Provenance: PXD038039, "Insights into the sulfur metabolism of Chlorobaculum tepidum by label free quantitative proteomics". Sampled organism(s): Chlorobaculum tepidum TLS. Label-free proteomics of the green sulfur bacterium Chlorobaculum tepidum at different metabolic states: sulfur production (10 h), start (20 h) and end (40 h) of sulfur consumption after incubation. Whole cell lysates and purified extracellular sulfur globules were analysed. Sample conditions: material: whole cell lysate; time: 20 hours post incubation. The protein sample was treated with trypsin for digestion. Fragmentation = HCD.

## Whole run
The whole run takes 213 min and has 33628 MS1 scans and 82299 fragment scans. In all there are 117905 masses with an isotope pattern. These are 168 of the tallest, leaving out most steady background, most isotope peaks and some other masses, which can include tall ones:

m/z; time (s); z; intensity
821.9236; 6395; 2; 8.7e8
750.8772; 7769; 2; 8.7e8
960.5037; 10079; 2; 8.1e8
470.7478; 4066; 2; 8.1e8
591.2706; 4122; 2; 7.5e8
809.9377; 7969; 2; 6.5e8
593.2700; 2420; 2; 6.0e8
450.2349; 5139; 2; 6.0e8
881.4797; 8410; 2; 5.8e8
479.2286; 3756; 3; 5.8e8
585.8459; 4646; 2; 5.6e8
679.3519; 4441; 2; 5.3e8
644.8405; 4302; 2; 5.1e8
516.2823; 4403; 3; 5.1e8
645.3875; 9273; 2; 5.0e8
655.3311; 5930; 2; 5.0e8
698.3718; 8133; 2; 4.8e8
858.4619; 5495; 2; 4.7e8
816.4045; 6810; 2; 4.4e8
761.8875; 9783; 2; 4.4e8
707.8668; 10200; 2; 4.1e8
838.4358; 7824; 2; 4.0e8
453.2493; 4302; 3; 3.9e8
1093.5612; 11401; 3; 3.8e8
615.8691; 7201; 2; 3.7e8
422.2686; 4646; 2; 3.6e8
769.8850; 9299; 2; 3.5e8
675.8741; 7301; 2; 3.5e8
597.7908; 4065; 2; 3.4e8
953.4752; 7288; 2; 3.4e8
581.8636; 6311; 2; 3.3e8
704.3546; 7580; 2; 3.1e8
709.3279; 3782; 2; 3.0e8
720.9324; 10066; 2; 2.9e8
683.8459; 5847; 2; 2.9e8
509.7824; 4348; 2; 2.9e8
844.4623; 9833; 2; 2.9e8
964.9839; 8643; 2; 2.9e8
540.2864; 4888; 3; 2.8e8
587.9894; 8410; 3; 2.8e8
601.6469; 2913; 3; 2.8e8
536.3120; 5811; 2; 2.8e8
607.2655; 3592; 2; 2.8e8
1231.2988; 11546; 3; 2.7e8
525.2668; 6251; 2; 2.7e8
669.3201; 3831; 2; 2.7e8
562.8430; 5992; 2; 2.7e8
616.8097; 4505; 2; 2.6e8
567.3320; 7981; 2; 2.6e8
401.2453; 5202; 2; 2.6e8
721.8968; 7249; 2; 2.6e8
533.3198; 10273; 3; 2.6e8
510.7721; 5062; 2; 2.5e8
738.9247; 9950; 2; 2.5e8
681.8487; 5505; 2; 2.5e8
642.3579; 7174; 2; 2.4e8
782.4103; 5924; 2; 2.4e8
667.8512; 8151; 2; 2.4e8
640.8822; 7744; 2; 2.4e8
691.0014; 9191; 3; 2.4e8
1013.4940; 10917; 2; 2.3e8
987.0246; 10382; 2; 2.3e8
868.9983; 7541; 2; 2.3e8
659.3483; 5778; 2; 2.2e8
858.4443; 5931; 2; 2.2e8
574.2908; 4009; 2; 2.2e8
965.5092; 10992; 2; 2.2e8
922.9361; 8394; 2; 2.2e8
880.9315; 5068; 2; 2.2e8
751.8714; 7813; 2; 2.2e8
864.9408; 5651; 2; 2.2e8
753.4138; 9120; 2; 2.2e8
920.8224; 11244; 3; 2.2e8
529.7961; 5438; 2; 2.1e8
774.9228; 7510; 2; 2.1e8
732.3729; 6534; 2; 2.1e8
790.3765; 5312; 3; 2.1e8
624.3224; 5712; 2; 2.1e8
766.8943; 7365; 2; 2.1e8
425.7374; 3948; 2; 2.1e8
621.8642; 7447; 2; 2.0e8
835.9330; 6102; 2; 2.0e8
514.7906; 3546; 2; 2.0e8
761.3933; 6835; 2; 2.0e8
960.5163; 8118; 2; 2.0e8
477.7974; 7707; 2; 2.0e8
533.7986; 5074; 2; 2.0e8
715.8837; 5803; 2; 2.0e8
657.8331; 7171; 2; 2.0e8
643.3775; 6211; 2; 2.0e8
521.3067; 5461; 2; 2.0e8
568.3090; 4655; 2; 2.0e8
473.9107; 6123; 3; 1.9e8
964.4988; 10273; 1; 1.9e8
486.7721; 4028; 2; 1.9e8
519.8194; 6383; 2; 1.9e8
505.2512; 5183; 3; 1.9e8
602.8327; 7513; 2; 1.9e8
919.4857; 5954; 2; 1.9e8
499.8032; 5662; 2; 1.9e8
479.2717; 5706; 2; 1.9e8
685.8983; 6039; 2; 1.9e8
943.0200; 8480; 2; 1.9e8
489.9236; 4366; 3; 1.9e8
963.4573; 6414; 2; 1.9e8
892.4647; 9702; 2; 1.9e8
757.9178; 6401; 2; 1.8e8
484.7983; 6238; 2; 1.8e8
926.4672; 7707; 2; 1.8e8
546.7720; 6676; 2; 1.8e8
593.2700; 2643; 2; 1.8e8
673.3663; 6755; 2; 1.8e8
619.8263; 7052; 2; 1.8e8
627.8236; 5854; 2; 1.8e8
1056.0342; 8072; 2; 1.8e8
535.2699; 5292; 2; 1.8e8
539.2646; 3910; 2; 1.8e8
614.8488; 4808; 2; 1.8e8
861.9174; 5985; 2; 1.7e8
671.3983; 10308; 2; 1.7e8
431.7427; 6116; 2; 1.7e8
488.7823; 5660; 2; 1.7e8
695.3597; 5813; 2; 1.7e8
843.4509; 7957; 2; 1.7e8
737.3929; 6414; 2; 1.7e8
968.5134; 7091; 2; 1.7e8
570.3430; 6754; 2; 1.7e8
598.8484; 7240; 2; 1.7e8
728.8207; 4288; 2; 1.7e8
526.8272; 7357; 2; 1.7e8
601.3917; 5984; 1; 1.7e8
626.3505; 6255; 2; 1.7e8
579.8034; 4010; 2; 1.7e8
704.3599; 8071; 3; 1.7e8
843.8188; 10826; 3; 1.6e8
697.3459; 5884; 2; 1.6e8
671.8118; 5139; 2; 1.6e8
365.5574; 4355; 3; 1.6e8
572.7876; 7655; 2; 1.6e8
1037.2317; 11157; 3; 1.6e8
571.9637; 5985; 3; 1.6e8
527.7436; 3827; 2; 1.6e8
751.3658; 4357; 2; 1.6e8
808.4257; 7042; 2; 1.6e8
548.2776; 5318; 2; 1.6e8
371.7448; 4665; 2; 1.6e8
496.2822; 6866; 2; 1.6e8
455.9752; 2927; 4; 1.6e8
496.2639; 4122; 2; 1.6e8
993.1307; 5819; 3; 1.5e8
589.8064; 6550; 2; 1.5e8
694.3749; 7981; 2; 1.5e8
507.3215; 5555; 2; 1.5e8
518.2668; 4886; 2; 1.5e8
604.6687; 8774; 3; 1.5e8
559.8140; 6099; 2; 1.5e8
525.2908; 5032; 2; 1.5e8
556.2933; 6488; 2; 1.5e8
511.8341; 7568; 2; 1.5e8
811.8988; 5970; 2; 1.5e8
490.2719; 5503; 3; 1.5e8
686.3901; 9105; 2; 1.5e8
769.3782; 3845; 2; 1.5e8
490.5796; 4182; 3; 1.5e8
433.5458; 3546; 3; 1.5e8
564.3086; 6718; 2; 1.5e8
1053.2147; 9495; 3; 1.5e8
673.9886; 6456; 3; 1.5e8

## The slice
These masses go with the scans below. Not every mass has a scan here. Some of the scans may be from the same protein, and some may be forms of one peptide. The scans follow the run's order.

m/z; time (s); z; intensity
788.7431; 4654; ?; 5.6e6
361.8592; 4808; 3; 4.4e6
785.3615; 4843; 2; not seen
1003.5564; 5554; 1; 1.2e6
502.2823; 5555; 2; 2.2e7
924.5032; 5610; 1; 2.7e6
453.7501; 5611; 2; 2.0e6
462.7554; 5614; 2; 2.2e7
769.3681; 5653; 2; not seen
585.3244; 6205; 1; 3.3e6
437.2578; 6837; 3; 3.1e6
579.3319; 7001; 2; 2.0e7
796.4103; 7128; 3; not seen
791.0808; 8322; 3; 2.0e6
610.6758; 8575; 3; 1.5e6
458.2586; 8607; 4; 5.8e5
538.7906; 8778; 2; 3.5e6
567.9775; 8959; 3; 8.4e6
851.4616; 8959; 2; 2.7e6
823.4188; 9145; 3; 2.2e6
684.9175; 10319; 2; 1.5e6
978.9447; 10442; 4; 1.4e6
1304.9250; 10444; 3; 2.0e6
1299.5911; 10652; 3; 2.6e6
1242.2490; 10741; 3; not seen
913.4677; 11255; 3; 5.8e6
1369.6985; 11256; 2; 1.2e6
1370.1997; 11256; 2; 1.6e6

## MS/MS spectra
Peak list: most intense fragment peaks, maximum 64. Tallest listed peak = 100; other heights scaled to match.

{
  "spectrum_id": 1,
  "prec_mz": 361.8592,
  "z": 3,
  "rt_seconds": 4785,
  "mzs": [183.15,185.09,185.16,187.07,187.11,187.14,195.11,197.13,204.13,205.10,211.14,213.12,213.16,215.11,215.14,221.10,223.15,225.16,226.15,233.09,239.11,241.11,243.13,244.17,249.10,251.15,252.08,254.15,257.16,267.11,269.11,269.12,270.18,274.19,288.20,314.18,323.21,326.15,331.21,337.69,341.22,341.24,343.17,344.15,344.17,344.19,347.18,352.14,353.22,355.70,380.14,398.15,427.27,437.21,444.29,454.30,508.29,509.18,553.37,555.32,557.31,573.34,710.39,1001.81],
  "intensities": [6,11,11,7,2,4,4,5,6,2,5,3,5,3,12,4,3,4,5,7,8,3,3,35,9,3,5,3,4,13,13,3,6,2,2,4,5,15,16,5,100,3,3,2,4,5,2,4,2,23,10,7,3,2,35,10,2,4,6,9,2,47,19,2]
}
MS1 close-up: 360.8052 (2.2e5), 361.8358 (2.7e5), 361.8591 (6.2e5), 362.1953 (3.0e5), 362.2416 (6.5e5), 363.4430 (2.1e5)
Ion assignments:
274.19  y2
331.21  y3
444.29  y4
573.34  y5
710.39  y6
355.70  y6^2
243.13  b2
257.16  y2-NH3
314.18  y3-NH3
427.27  y4-NH3
555.32  y5-H2O
215.14  a2
270.18  int LGV
380.14  int EMH-H2O
398.15  int EMH
437.21  int HELG
Assignment: LEMHELGVR
Estimated confidence: very strong, 99%

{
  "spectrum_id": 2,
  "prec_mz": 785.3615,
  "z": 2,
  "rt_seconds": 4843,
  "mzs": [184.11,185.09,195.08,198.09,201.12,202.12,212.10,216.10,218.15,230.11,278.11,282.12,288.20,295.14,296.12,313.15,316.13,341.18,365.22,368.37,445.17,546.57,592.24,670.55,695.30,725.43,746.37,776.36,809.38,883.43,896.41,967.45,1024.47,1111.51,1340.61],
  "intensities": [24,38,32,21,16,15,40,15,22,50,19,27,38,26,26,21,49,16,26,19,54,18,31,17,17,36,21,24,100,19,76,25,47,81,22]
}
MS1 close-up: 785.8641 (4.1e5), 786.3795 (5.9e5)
Ion assignments:
218.15  y2
365.22  y3
809.38  y6
896.41  y7
967.45  y8
1024.47  y9
1111.51  y10
1340.61  y12
230.11  b2
201.12  y2-NH3
695.30  y5-NH3
212.10  b2-H2O
313.15  b3-H2O
202.12  a2
776.36  precursor-H2O^2
185.09  int SP
198.09  int QS-H2O
216.10  int QS
316.13  int PW(+31.99)
445.17  int PW(+31.99)E
592.24  int PW(+31.99)EF
Assignment: QTTQSGASPW(+31.99)EFAK
Estimated confidence: strong, 85%
Next best: another sequence or form (very weak, 15%)

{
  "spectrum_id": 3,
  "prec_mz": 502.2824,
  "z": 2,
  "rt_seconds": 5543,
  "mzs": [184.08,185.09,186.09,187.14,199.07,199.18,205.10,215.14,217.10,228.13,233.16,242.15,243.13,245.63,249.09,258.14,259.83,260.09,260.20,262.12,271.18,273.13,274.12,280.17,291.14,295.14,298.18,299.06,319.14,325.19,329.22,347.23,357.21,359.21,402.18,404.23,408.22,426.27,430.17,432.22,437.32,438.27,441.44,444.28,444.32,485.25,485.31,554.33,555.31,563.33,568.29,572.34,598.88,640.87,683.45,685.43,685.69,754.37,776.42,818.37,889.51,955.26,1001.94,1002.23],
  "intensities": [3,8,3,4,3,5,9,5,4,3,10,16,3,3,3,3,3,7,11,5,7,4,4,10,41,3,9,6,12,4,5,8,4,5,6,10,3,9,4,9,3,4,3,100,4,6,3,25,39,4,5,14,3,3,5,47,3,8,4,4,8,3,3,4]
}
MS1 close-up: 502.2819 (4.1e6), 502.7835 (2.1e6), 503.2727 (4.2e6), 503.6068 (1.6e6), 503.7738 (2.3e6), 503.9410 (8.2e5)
Ion assignments:
260.20  y2
347.23  y3
444.28  y4
572.34  y5
685.43  y6
889.51  y8
319.14  b4
432.22  b5
329.22  y3-H2O
426.27  y4-H2O
554.33  y5-H2O
555.31  y5-NH3
291.14  a4
404.23  a5
185.09  int PS
205.10  int GF
242.15  int LQ
262.12  int GGF
280.17  int PSI-H2O
298.18  int PSI
Assignment: GGGFLQPSIK
Estimated confidence: very strong, 99%

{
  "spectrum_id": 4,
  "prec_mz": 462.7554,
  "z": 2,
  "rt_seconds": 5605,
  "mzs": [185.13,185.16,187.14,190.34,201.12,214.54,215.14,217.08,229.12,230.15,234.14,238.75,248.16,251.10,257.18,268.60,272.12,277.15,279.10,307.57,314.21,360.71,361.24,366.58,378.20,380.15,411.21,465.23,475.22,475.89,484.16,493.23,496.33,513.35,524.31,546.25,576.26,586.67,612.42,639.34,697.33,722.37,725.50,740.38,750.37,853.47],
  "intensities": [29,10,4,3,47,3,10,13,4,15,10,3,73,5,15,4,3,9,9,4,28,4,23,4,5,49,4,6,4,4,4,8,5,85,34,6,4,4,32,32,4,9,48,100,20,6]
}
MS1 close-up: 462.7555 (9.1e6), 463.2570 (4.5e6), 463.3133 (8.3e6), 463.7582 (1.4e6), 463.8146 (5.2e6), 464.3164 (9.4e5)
Ion assignments:
248.16  y2
361.24  y3
524.31  y4
639.34  y5
740.38  y6
853.47  y7
185.13  b2
230.15  y2-H2O
722.37  y6-H2O
546.25  b5-H2O
187.14  int LT-CO
215.14  int LT
217.08  int TD
251.10  int DY-CO
277.15  int YL
279.10  int DY
378.20  int YLT
380.15  int TDY
493.23  int LTDY
Assignment: ALTDYLTK
Estimated confidence: very strong, 99%
Likely co-fragmented peptide: SLLVPIKR, charge 2, m/z 463.31; its peaks: b2 201.12, b3 314.21, y4 513.35, y5 612.42, y6 725.50

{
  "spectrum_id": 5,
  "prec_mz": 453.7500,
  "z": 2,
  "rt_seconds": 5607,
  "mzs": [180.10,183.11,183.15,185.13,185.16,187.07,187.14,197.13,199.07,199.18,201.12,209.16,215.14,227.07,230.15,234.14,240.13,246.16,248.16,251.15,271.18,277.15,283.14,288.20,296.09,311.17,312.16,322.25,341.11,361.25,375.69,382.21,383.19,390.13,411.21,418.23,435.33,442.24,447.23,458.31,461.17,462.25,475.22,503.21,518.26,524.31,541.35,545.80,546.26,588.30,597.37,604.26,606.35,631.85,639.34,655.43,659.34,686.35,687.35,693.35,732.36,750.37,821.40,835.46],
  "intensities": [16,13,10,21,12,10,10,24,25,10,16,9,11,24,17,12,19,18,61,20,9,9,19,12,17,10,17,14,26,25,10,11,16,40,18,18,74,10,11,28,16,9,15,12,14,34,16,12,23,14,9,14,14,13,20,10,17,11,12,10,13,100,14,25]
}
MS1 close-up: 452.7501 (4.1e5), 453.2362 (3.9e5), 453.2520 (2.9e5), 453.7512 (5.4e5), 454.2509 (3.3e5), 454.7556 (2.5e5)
Relative to scan 4, the neutral mass is about 18.01 Da lighter. Shared peaks include that scan's b2, y2, y3, y4 and y5. Shifted by that mass: scan 4's y7 to 835.46.
Ion assignments:
248.16  y2
361.25  y3
524.31  y4
639.34  y5
835.46  y7
418.23  y7^2
185.13  b2
383.19  b4
546.26  b5
659.34  b6
230.15  y2-H2O
518.26  a5
312.16  int LT(-18.01)D
475.22  int LT(-18.01)DY
Assignment: ALT(-18.01)DYLTK
Estimated confidence: strong, 85%
Next best: another sequence or form (very weak, 15%)

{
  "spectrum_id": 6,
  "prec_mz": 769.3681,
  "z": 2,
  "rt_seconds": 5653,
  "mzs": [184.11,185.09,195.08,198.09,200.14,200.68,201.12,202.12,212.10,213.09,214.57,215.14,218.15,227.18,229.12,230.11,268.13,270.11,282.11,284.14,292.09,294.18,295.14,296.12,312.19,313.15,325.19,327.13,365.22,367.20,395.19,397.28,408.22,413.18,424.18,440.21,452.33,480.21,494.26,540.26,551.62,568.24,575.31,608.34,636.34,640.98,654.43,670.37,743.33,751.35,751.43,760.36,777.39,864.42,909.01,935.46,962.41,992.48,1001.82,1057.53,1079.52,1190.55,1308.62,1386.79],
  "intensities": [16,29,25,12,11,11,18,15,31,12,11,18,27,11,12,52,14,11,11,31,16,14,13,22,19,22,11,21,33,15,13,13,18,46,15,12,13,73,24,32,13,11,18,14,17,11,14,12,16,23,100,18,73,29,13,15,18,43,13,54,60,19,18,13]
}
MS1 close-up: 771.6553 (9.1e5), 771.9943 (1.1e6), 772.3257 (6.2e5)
Relative to scan 2, this peptide measures about 31.99 Da lighter. Shared peaks include scan 2's b2, y2 and y3. Moved by the same mass: scan 2's y6 to 777.39, y7 to 864.42, y8 to 935.46, y9 to 992.48, y10 to 1079.52.
Ion assignments:
218.15  y2
365.22  y3
494.26  y4
777.39  y6
864.42  y7
935.46  y8
992.48  y9
1079.52  y10
540.26  y10^2
1308.62  y12
230.11  b2
200.14  y2-H2O
201.12  y2-NH3
1190.55  y11-NH3
212.10  b2-H2O
213.09  b2-NH3
313.15  b3-H2O
743.33  b8-H2O
202.12  a2
760.36  precursor-H2O^2
413.18  int PWE
Assignment: QTTQSGASPWEFAK
Estimated confidence: very strong, 99%

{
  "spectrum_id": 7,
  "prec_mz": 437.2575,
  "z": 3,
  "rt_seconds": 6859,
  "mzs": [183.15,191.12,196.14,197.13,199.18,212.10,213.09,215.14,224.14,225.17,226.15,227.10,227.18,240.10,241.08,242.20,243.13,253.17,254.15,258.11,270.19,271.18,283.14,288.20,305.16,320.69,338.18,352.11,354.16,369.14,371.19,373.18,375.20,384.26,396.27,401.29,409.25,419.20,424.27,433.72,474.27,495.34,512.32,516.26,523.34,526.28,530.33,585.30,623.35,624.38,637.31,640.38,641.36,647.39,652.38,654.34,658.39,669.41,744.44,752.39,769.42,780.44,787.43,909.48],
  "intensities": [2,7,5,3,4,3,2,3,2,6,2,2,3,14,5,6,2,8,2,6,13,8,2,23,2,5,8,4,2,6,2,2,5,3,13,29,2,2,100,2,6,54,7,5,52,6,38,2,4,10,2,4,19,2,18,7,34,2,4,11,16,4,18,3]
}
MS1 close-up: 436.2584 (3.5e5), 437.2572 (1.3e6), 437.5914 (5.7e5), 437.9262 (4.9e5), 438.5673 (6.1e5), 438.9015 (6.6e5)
Ion assignments:
288.20  y2
401.29  y3
530.33  y4
658.39  y5
787.43  y6
270.19  b2
424.27  b4
523.34  b5
652.38  b6
780.44  b7
909.48  b8
271.18  y2-NH3
384.26  y3-NH3
512.32  y4-H2O
640.38  y5-H2O
641.36  y5-NH3
320.69  y5-H2O^2
769.42  y6-H2O
253.17  b2-NH3
242.20  a2
396.27  a4
495.34  a5
624.38  a6
199.18  int LL-CO
215.14  int EL-CO
227.18  int LL
240.10  int EQ-H2O
243.13  int EL
254.15  int PGV
258.11  int EQ
371.19  int QEL
Assignment: RLPGVEQELLR
Estimated confidence: very strong, 99%

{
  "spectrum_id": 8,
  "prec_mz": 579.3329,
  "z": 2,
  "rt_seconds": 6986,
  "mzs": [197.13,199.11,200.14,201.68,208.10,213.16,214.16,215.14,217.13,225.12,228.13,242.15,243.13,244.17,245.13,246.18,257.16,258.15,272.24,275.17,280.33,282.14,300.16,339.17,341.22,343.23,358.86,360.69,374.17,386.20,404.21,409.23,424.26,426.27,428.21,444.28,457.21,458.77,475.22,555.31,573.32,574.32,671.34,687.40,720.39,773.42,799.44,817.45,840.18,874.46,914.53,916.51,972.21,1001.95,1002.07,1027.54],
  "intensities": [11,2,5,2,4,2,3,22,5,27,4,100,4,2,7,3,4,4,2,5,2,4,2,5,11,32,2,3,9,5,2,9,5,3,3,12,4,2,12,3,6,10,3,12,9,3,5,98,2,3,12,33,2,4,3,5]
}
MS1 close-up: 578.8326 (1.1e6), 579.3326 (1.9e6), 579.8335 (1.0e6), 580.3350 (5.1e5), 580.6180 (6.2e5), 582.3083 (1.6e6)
Ion assignments:
246.18  y2
343.23  y3
444.28  y4
573.32  y5
720.39  y6
817.45  y7
409.23  y7^2
916.51  y8
458.77  y8^2
242.15  b2
341.22  b3
426.27  y4-H2O
555.31  y5-H2O
799.44  y7-H2O
1027.54  y9-NH3
225.12  b2-NH3
214.16  a2
197.13  int VP
199.11  int TP
200.14  int QV-CO
217.13  int PF-CO
228.13  int QV
245.13  int PF
374.17  int PFE
475.22  int PFET
671.34  int PFETPV
Assignment: LQVPFETPVK
Estimated confidence: very strong, 99%
Likely co-fragmented peptide: EIGGILGLEQK, charge 2, m/z 578.83; its peaks: b2 243.13, y2 275.17, b3 300.16, y3 404.21, y5 574.32, y6 687.40, y9 914.53

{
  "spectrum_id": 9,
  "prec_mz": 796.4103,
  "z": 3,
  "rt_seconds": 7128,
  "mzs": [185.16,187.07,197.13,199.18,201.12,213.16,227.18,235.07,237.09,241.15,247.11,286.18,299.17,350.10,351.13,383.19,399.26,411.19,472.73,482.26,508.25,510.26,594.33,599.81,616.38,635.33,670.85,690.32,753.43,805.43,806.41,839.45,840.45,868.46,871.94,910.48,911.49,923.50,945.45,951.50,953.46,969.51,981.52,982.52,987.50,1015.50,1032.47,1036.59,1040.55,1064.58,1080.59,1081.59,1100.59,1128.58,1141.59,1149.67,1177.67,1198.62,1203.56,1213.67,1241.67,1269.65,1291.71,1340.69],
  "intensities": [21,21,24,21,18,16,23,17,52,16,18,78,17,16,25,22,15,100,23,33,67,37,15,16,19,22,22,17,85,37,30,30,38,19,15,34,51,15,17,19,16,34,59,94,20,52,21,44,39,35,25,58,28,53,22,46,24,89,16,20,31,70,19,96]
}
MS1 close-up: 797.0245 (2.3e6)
Ion assignments:
616.38  y6
753.43  y7
868.46  y8
969.51  y9
1040.55  y10
1141.59  y11
1198.62  y12
599.81  y12^2
1269.65  y13
635.33  y13^2
1340.69  y14
670.85  y14^2
871.94  y18^2
945.45  y19^2
286.18  b3
399.26  b4
951.50  y9-H2O
350.10  int M(+15.99)SD
Assignment: TAILVM(+15.99)SDSIAAGTATDHSGAILR
Estimated confidence: very strong, 99%

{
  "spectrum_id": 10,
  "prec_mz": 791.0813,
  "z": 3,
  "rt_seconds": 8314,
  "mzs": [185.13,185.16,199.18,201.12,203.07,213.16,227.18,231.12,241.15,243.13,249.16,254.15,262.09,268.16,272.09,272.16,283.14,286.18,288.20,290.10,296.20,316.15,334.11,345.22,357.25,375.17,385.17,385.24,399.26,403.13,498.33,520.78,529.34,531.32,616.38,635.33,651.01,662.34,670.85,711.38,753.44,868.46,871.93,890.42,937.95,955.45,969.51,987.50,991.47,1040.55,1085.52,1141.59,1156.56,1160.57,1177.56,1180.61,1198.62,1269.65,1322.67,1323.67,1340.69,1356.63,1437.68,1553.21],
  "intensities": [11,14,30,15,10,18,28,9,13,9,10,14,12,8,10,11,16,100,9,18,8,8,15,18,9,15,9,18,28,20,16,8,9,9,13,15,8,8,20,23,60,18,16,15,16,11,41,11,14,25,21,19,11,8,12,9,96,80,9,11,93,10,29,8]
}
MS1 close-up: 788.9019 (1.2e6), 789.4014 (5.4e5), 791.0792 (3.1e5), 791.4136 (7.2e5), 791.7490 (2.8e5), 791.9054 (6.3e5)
Compared with scan 9, the neutral mass is about 15.99 Da lighter. The peaks in common include that scan's y10, y11, y12, y13, y13^2, y14, y14^2 and y18^2.
Ion assignments:
288.20  y2
529.34  y5
616.38  y6
753.44  y7
868.46  y8
969.51  y9
1040.55  y10
520.78  y10^2
1141.59  y11
1198.62  y12
1269.65  y13
635.33  y13^2
1340.69  y14
670.85  y14^2
871.93  y18^2
286.18  b3
399.26  b4
498.33  b5
1180.61  y12-H2O
1322.67  y14-H2O
1323.67  y14-NH3
268.16  b3-H2O
185.13  int AI
185.16  int LV-CO
201.12  int SI
203.07  int SD
213.16  int LV
231.12  int VM
254.15  int SIA-H2O
272.09  int SDS-H2O
272.16  int SIA
290.10  int SDS
316.15  int DSI
334.11  int MSD
Assignment: TAILVMSDSIAAGTATDHSGAILR
Estimated confidence: very strong, 99%
Likely co-fragmented peptide: LLEAAGWMPGPDGIR, charge 2, m/z 791.90; its peaks: b2 227.18, y3 345.22, y7 711.38, y10 1085.52, y11 1156.56, y13 1356.63

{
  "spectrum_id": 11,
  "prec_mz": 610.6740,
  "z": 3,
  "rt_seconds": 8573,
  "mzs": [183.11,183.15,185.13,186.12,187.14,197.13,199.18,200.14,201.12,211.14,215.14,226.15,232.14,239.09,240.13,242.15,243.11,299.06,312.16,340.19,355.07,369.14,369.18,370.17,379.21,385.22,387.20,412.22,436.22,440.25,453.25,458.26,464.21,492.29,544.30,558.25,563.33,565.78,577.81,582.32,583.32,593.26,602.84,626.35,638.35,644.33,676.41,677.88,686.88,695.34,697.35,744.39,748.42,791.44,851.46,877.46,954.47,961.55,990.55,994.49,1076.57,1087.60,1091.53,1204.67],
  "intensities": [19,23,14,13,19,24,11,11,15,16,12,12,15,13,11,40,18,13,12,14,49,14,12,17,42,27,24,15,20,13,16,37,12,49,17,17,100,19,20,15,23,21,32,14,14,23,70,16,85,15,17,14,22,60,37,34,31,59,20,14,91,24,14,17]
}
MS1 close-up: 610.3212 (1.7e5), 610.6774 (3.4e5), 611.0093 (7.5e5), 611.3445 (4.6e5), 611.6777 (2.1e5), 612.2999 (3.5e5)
Ion assignments:
232.14  y2
379.21  y3
492.29  y4
563.33  y5
676.41  y6
791.44  y7
961.55  y9
1076.57  y10
1204.67  y11
602.84  y11^2
638.35  y12^2
686.88  y13^2
744.39  y14^2
851.46  y16^2
458.26  b4
626.35  b6
577.81  b11^2
677.88  y13-H2O^2
440.25  b4-H2O
185.13  int IA
187.14  int TL-CO
197.13  int TL-H2O
200.14  int AK
215.14  int TL
412.22  int DPAK
582.32  int PAKDGL
Assignment: KTLDPAKDGLDIALFGR
Estimated confidence: very strong, 99%
Likely co-fragmented peptide: NQISDIAPLESLNSLSK, charge 3, m/z 610.33; its peaks: b2 243.11, b5 558.25, y7 748.42, y8 877.46, y9 990.55, y10 1087.60

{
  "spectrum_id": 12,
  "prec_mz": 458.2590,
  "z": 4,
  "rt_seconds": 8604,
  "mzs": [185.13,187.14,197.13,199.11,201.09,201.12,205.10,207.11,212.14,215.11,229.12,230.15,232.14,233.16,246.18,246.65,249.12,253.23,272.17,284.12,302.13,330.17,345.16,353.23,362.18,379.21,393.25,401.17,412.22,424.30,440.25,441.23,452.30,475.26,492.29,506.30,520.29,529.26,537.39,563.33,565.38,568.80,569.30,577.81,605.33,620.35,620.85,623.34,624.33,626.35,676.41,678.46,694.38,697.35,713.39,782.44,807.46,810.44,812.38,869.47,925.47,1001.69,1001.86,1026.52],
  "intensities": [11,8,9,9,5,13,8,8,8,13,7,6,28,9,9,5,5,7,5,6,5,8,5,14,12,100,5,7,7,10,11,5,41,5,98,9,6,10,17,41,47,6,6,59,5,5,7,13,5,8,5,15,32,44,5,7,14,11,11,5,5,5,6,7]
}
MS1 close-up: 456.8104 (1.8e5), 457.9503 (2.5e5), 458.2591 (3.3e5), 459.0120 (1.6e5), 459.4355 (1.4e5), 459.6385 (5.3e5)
Same neutral mass as scan 11, at another charge. Shared peaks include scan 11's b6, b11^2, y2, y3, y4, y5 and y6.
Ion assignments:
232.14  y2
379.21  y3
492.29  y4
246.65  y4^2
563.33  y5
676.41  y6
230.15  b2
626.35  b6
869.47  b8
520.29  b10^2
577.81  b11^2
215.11  y2-NH3
362.18  y3-NH3
475.26  y4-NH3
212.14  b2-H2O
440.25  b4-H2O
441.23  b4-NH3
568.80  b11-H2O^2
569.30  b11-NH3^2
185.13  int IA
201.12  int LD-CO
205.10  int FG
229.12  int LD
284.12  int DPA
330.17  int TLD
401.17  int DGLD
412.22  int DPAK
Assignment: KTLDPAKDGLDIALFGR
Estimated confidence: very strong, 99%
Likely co-fragmented peptide: RPVVILAETFVK, charge 3, m/z 457.95; its peaks: y2 246.18, b3 353.23, y3 393.25, b4 452.30, b5 565.38, y5 623.34, b6 678.46, y6 694.38, y7 807.46

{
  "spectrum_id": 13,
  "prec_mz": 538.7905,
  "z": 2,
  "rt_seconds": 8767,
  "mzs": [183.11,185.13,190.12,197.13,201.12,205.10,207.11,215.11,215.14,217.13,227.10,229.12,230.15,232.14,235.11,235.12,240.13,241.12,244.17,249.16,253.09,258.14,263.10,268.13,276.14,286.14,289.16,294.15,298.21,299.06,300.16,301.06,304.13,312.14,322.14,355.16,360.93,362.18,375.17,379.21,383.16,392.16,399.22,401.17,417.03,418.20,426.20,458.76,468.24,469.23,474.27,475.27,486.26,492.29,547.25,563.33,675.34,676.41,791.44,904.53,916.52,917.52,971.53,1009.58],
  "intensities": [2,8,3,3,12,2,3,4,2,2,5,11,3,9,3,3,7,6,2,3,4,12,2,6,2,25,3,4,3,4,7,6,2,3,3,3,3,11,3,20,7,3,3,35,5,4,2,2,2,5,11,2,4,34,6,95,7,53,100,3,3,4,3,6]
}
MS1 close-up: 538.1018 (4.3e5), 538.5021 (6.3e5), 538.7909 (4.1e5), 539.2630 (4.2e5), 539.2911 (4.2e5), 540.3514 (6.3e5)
Against scan 11, the neutral mass is about 753.43 Da lighter. Recurring here: scan 11's y2, y3, y4, y5, y6 and y7.
Ion assignments:
232.14  y2
379.21  y3
492.29  y4
563.33  y5
676.41  y6
791.44  y7
904.53  y8
286.14  b3
401.17  b4
215.11  y2-NH3
362.18  y3-NH3
475.27  y4-NH3
268.13  b3-H2O
383.16  b4-H2O
258.14  a3
185.13  int IA
201.12  int LD-CO
205.10  int FG
229.12  int LD
298.21  int IAL
300.16  int DIA
399.22  int GLDI
Assignment: DGLDIALFGR
Estimated confidence: very strong, 99%

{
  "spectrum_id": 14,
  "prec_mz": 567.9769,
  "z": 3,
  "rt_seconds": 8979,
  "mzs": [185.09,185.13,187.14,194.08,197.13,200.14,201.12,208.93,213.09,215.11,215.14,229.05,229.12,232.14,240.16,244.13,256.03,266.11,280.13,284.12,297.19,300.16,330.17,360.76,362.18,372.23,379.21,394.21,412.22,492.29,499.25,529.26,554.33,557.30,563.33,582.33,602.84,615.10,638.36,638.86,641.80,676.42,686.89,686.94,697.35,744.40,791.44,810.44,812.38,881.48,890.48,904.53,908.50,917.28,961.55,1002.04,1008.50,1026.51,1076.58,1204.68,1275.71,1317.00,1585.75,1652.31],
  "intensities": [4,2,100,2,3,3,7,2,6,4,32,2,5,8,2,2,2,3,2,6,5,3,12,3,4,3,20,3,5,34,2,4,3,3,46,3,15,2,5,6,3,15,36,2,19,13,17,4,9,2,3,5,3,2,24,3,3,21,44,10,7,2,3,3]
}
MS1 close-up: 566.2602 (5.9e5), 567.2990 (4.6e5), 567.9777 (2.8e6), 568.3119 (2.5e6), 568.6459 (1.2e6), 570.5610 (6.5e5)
Relative to scan 11, this peptide measures about 128.09 Da lighter. Shared peaks include scan 11's y7, y9, y10, y11, y11^2, y12^2, y13^2 and y14^2. Moved by the same mass: that scan's b4 to 330.17 (b3 here).
Ion assignments:
232.14  y2
379.21  y3
492.29  y4
563.33  y5
676.42  y6
791.44  y7
904.53  y8
961.55  y9
1076.58  y10
1204.68  y11
602.84  y11^2
1275.71  y12
638.36  y12^2
686.89  y13^2
744.40  y14^2
215.14  b2
330.17  b3
1026.51  b10
215.11  y2-NH3
362.18  y3-NH3
197.13  b2-H2O
1008.50  b10-H2O
187.14  a2
185.09  int DP-CO
185.13  int IA
200.14  int AK
201.12  int LD-CO
213.09  int DP
229.12  int LD
244.13  int KD
284.12  int DPA
297.19  int PAK
300.16  int DIA
412.22  int DPAK
582.33  int PAKDGL
638.86  y12^2 M+1
Assignment: TLDPAKDGLDIALFGR
Estimated confidence: very strong, 99%

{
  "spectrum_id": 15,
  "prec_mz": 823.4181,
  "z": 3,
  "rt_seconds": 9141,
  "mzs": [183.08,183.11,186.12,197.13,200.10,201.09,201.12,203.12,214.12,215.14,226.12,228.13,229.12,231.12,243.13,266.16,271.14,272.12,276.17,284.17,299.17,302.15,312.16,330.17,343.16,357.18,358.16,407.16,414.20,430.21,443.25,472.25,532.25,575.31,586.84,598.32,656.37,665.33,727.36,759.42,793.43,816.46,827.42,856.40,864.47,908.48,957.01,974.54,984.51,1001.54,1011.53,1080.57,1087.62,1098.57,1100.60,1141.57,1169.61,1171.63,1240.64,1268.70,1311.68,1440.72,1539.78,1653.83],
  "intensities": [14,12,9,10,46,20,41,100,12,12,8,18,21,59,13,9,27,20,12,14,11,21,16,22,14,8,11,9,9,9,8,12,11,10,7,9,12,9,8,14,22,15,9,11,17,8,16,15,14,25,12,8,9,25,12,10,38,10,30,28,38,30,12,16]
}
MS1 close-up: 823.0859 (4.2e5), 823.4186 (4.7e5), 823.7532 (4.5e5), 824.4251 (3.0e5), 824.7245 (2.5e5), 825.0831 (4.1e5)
Ion assignments:
284.17  y2
472.25  y4
656.37  y6
793.43  y7
864.47  y8
1011.53  y9
1098.57  y10
1169.61  y11
1240.64  y12
1311.68  y13
1440.72  y14
1539.78  y15
1653.83  y16
827.42  y16^2
231.12  b2
302.15  b3
430.21  b4
266.16  y2-H2O
1080.57  y10-H2O
203.12  a2
183.08  int AE-H2O
183.11  int IS-H2O
186.12  int NV-CO
200.10  int AQ
201.09  int AE
201.12  int IS
214.12  int NV
215.14  int EL-CO
228.13  int LN
229.12  int VE
243.13  int EL
271.14  int AQA
272.12  int AAE
299.17  int VAQ
343.16  int NVE
357.18  int ELN
414.20  int NVEA
Assignment: MVAQAAELNVEAAASFAHAISTHK selected as M+1
Estimated confidence: very strong, 99%

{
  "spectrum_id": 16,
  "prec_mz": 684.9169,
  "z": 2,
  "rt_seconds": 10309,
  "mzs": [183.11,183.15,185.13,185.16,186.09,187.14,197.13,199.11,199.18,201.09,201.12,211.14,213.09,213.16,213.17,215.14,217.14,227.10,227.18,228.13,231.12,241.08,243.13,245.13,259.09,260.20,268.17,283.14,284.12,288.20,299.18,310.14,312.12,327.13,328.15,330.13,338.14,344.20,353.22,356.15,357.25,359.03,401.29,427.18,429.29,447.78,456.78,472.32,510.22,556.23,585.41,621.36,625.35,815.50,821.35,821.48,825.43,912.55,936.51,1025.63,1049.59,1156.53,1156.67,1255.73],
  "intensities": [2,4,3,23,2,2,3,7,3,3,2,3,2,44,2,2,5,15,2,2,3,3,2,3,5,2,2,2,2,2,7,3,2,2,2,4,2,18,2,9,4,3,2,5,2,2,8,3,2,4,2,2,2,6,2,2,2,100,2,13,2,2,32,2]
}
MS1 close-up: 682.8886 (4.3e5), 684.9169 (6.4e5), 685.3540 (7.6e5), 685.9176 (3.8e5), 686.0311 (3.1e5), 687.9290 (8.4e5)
Ion assignments:
288.20  y2
401.29  y3
472.32  y4
585.41  y5
815.50  y7
912.55  y8
456.78  y8^2
1025.63  y9
1156.67  y10
1255.73  y11
213.16  b2
344.20  b3
447.78  y8-H2O^2
185.16  a2
183.15  int LP-CO
185.13  int IA
187.14  int TI-CO
197.13  int TI-H2O
199.11  int PE-CO
199.18  int LL-CO
211.14  int LP
215.14  int TI
217.14  int ML-CO
227.10  int PE
227.18  int LL
231.12  int VM
245.13  int ML
310.14  int PET-H2O
328.15  int PET
625.35  int PETIAL
Assignment: IVMLPETIALLR
Estimated confidence: very strong, 99%
Likely co-fragmented peptide: SDGM(+15.99)PIGFIAIDSIYTPIK, charge 3, m/z 685.36; its peaks: y2 260.20, y3 357.25, y5 621.36, b8 821.35, y7 821.48, y8 936.51, y9 1049.59

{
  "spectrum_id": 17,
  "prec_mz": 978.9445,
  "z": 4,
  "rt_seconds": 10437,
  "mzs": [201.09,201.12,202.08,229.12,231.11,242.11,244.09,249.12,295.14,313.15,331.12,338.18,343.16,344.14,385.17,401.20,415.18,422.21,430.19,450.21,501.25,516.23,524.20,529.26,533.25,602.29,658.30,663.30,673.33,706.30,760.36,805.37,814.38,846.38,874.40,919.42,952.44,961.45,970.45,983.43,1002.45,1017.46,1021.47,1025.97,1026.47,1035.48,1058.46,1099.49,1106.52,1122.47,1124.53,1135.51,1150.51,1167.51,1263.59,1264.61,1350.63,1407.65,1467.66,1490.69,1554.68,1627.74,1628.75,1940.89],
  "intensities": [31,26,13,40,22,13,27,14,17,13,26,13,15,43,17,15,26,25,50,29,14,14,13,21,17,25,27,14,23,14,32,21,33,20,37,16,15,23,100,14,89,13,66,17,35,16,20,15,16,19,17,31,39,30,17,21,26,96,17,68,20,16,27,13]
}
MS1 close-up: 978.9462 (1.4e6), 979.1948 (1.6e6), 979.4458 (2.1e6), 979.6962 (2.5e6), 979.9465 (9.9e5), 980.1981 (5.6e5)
Ion assignments:
338.18  y2
501.25  y3
602.29  y4
673.33  y5
760.36  y6
874.40  y7
1021.47  y8
1150.51  y9
1263.59  y10
1350.63  y11
1407.65  y12
1554.68  y13
846.38  y14^2
1002.45  y18^2
430.19  b4
529.26  b5
658.30  b6
805.37  b7
952.44  b8
1124.53  b10
1467.66  b13
1490.69  y13-CH4SO
1627.74  y14-CH4SO
814.38  y14-CH4SO^2
970.45  y18-CH4SO^2
1058.46  y19-NH3^2
1035.48  b9-H2O
1106.52  b10-H2O
201.09  int AE
201.12  int SL
202.08  int SN
229.12  int EV
231.11  int FT-H2O
242.11  int PGS
244.09  int NE
249.12  int FT
295.14  int FF
313.15  int PGSA
331.12  int SNE
343.16  int NEV
344.14  int LDD
401.20  int TALD
415.18  int ALDD
450.21  int PGSAH
1628.75  y14-CH4SO M+1
Assignment: VSNEVEFFTALDDLAEEPGSAHM(+15.99)GSLEFNSATYYR
Estimated confidence: very strong, 99%

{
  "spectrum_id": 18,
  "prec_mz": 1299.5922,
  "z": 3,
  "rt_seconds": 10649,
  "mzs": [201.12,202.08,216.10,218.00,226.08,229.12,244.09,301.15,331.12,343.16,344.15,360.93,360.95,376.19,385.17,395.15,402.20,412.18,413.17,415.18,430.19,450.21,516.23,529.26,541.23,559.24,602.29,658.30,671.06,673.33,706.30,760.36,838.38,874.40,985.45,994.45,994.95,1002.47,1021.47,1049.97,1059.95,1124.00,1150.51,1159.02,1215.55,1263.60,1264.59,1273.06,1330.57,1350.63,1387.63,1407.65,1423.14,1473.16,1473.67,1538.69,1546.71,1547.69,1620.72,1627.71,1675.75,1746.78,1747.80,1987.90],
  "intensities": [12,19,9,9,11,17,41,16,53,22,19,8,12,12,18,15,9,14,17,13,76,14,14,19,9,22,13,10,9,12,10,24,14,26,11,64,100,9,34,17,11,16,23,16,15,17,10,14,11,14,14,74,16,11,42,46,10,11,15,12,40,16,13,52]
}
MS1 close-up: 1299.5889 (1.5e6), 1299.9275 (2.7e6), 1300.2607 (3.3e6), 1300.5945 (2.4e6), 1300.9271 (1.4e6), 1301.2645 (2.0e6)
Relative to scan 17, the neutral mass is about 15.99 Da lighter. Shared peaks include scan 17's y5, y6, y7, y8, y9, y10, y11 and y12. Shifted by that mass, divided by the ion's charge: that scan's y13 to 1538.69, y14^2 to 838.38, y18^2 to 994.45.
Ion assignments:
602.29  y4
673.33  y5
760.36  y6
874.40  y7
1021.47  y8
1150.51  y9
1263.60  y10
1350.63  y11
1407.65  y12
1538.69  y13
1675.75  y14
838.38  y14^2
1746.78  y15
1987.90  y18
994.45  y18^2
1159.02  y21^2
1215.55  y22^2
1273.06  y23^2
1330.57  y24^2
1473.16  y27^2
1546.71  y28^2
301.15  b3
430.19  b4
529.26  b5
658.30  b6
985.45  y18-H2O^2
1049.97  y19-H2O^2
412.18  b4-H2O
413.17  b4-NH3
402.20  a4
201.12  int SL
202.08  int SN
216.10  int GSA
226.08  int NE-H2O
229.12  int EV
244.09  int NE
331.12  int SNE
343.16  int NEV
344.15  int LDD
376.19  int VEF
415.18  int ALDD
450.21  int PGSAH
994.95  y18^2 M+1
Assignment: VSNEVEFFTALDDLAEEPGSAHMGSLEFNSATYYR
Estimated confidence: very strong, 99%

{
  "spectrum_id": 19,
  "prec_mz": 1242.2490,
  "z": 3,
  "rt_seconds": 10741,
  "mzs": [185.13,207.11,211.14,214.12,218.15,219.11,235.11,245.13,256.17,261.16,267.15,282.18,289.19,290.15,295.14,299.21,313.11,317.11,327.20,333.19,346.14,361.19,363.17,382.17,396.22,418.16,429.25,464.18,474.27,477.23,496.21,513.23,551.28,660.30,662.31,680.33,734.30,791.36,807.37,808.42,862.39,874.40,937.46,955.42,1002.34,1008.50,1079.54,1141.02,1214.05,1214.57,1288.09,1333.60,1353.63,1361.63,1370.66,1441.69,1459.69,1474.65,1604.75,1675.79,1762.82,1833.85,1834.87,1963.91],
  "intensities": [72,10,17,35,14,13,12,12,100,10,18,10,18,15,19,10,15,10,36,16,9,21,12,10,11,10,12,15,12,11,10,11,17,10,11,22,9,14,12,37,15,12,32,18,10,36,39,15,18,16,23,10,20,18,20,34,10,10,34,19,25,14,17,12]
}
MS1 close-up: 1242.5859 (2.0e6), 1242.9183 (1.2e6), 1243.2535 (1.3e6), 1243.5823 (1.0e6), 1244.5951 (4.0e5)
Ion assignments:
218.15  y2
289.19  y3
551.28  y5
680.33  y6
808.42  y7
937.46  y8
1008.50  y9
1079.54  y10
1370.66  y12
1441.69  y13
1604.75  y14
1675.79  y15
1833.85  y17
1214.05  y22^2
185.13  b2
256.17  b3
327.20  b4
474.27  b5
1762.82  b16
662.31  y6-H2O
1353.63  y12-NH3
299.21  a4
207.11  int FS-CO
214.12  int AAA
219.11  int AF
235.11  int FS
261.16  int LF
267.15  int FF-CO
290.15  int AAF
295.14  int FF
317.11  int SND
361.19  int AAAF
363.17  int YAQ
382.17  int FFS
418.16  int SNDT
464.18  int FSND
477.23  int DTLF
1834.87  y17 M+1
Assignment: IAAAFSNDTLFFFSETEASAYAQYAAEKEFDAAK
Estimated confidence: very strong, 99%

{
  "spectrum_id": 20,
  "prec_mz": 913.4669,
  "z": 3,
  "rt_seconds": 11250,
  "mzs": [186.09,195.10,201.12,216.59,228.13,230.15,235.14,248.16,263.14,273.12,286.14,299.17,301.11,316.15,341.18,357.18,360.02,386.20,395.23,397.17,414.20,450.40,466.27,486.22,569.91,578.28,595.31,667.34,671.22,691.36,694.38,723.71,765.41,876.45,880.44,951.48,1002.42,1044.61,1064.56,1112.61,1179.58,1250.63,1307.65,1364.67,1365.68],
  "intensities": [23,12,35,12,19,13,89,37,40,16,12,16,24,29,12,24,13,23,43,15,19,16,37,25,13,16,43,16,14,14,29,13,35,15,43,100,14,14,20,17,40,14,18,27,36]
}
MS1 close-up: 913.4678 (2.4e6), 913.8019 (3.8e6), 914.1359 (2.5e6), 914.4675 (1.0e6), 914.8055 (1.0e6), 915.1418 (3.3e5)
Ion assignments:
248.16  y2
395.23  y3
466.27  y4
595.31  y5
694.38  y6
765.41  y7
880.44  y8
951.48  y9
1064.56  y10
1179.58  y11
1250.63  y12
1307.65  y13
1364.67  y14
263.14  b2
578.28  b5
691.36  b6
876.45  b8
230.15  y2-H2O
235.14  a2
186.09  int GQ
201.12  int SL
228.13  int NL
273.12  int SAN
286.14  int DLG
299.17  int LGQ
301.11  int GGAD
316.15  int SLD
357.18  int GADI
386.20  int GQLS
414.20  int DLGQ
1365.68  y14 M+1
Assignment: YVSLDLGQLSANLGGADIADAVEAFTK
Estimated confidence: very strong, 99%

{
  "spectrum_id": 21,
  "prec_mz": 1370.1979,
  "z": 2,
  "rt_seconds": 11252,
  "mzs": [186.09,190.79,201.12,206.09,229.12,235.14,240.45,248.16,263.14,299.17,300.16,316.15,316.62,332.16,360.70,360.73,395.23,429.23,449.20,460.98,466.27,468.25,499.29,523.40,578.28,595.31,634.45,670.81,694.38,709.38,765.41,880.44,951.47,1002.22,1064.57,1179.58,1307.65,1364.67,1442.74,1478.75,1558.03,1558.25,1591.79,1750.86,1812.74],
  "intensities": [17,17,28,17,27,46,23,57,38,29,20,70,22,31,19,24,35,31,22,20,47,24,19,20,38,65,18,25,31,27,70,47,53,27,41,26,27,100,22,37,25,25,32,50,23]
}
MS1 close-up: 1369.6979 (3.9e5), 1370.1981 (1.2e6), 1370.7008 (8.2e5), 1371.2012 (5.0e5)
Ion assignments:
248.16  y2
395.23  y3
466.27  y4
595.31  y5
694.38  y6
765.41  y7
880.44  y8
951.47  y9
1064.57  y10
1179.58  y11
1307.65  y13
1364.67  y14
1591.79  y16
263.14  b2
578.28  b5
332.16  b3-H2O
235.14  a2
186.09  int GQ
201.12  int SL
229.12  int LD
299.17  int LGQ
300.16  int ADI
316.15  int SLD
429.23  int SLDL
449.20  int EAFT
Assignment: YVSLDLGQLSANLGGADIADAVEAFTK selected as M+1
Estimated confidence: strong, 95%

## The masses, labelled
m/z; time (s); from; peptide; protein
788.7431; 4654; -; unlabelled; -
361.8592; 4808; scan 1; LEMHELGVR; CRISPR-associated protein, CT1975 family (Q8KB23)
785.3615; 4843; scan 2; QTTQSGASPW(+31.99)EFAK; CRISPR-associated protein, CT1975 family (Q8KB23)
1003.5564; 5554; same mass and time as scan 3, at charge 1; GGGFLQPSIK; CRISPR-associated protein, CT1975 family (Q8KB23)
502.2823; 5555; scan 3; GGGFLQPSIK; CRISPR-associated protein, CT1975 family (Q8KB23)
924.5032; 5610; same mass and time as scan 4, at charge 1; ALTDYLTK; CRISPR-associated protein, CT1975 family (Q8KB23)
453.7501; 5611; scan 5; ALT(-18.01)DYLTK; CRISPR-associated protein, CT1975 family (Q8KB23)
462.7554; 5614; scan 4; ALTDYLTK; CRISPR-associated protein, CT1975 family (Q8KB23)
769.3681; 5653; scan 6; QTTQSGASPWEFAK; CRISPR-associated protein, CT1975 family (Q8KB23)
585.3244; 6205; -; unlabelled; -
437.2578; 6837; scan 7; RLPGVEQELLR; moaCB
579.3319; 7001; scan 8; LQVPFETPVK; CRISPR-associated protein, CT1975 family (Q8KB23)
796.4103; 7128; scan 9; TAILVM(+15.99)SDSIAAGTATDHSGAILR; moaCB
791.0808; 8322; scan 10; TAILVMSDSIAAGTATDHSGAILR; moaCB
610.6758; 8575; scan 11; KTLDPAKDGLDIALFGR; CRISPR-associated protein, CT1975 family (Q8KB23)
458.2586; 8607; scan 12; KTLDPAKDGLDIALFGR; CRISPR-associated protein, CT1975 family (Q8KB23)
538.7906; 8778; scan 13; DGLDIALFGR; CRISPR-associated protein, CT1975 family (Q8KB23)
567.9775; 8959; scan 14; TLDPAKDGLDIALFGR; CRISPR-associated protein, CT1975 family (Q8KB23)
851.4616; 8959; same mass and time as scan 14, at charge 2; TLDPAKDGLDIALFGR; CRISPR-associated protein, CT1975 family (Q8KB23)
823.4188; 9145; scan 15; MVAQAAELNVEAAASFAHAISTHK selected as M+1; CRISPR-associated protein, CT1975 family (Q8KB23)
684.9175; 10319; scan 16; IVMLPETIALLR; moaCB
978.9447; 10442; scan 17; VSNEVEFFTALDDLAEEPGSAHM(+15.99)GSLEFNSATYYR; CRISPR-associated protein, CT1975 family (Q8KB23)
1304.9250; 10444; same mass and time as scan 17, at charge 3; VSNEVEFFTALDDLAEEPGSAHM(+15.99)GSLEFNSATYYR; CRISPR-associated protein, CT1975 family (Q8KB23)
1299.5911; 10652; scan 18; VSNEVEFFTALDDLAEEPGSAHMGSLEFNSATYYR; CRISPR-associated protein, CT1975 family (Q8KB23)
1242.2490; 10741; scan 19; IAAAFSNDTLFFFSETEASAYAQYAAEKEFDAAK; CRISPR-associated protein, CT1975 family (Q8KB23)
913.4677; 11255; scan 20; YVSLDLGQLSANLGGADIADAVEAFTK; CRISPR-associated protein, CT1975 family (Q8KB23)
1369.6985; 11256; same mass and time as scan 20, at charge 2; YVSLDLGQLSANLGGADIADAVEAFTK; CRISPR-associated protein, CT1975 family (Q8KB23)
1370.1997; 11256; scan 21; YVSLDLGQLSANLGGADIADAVEAFTK selected as M+1; CRISPR-associated protein, CT1975 family (Q8KB23)

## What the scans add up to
- Scans 1, 2, 3, 4, 5, 6, 8, 11, 12, 13, 14, 15, 17, 18, 19, 20 and 21: 12 peptides of CRISPR-associated protein, CT1975 family (CT1975, Q8KB23). These scans cover residues 56-64, 97-130, 142-244, 255-268, 277-286 and 290-307 of its 348 residues.
- Scans 7, 9, 10 and 16: 3 peptides of Molybdenum cofactor biosynthesis bifunctional protein (moaCB, P59014). These scans cover residues 33-44, 158-181 and 244-254 of its 312 residues.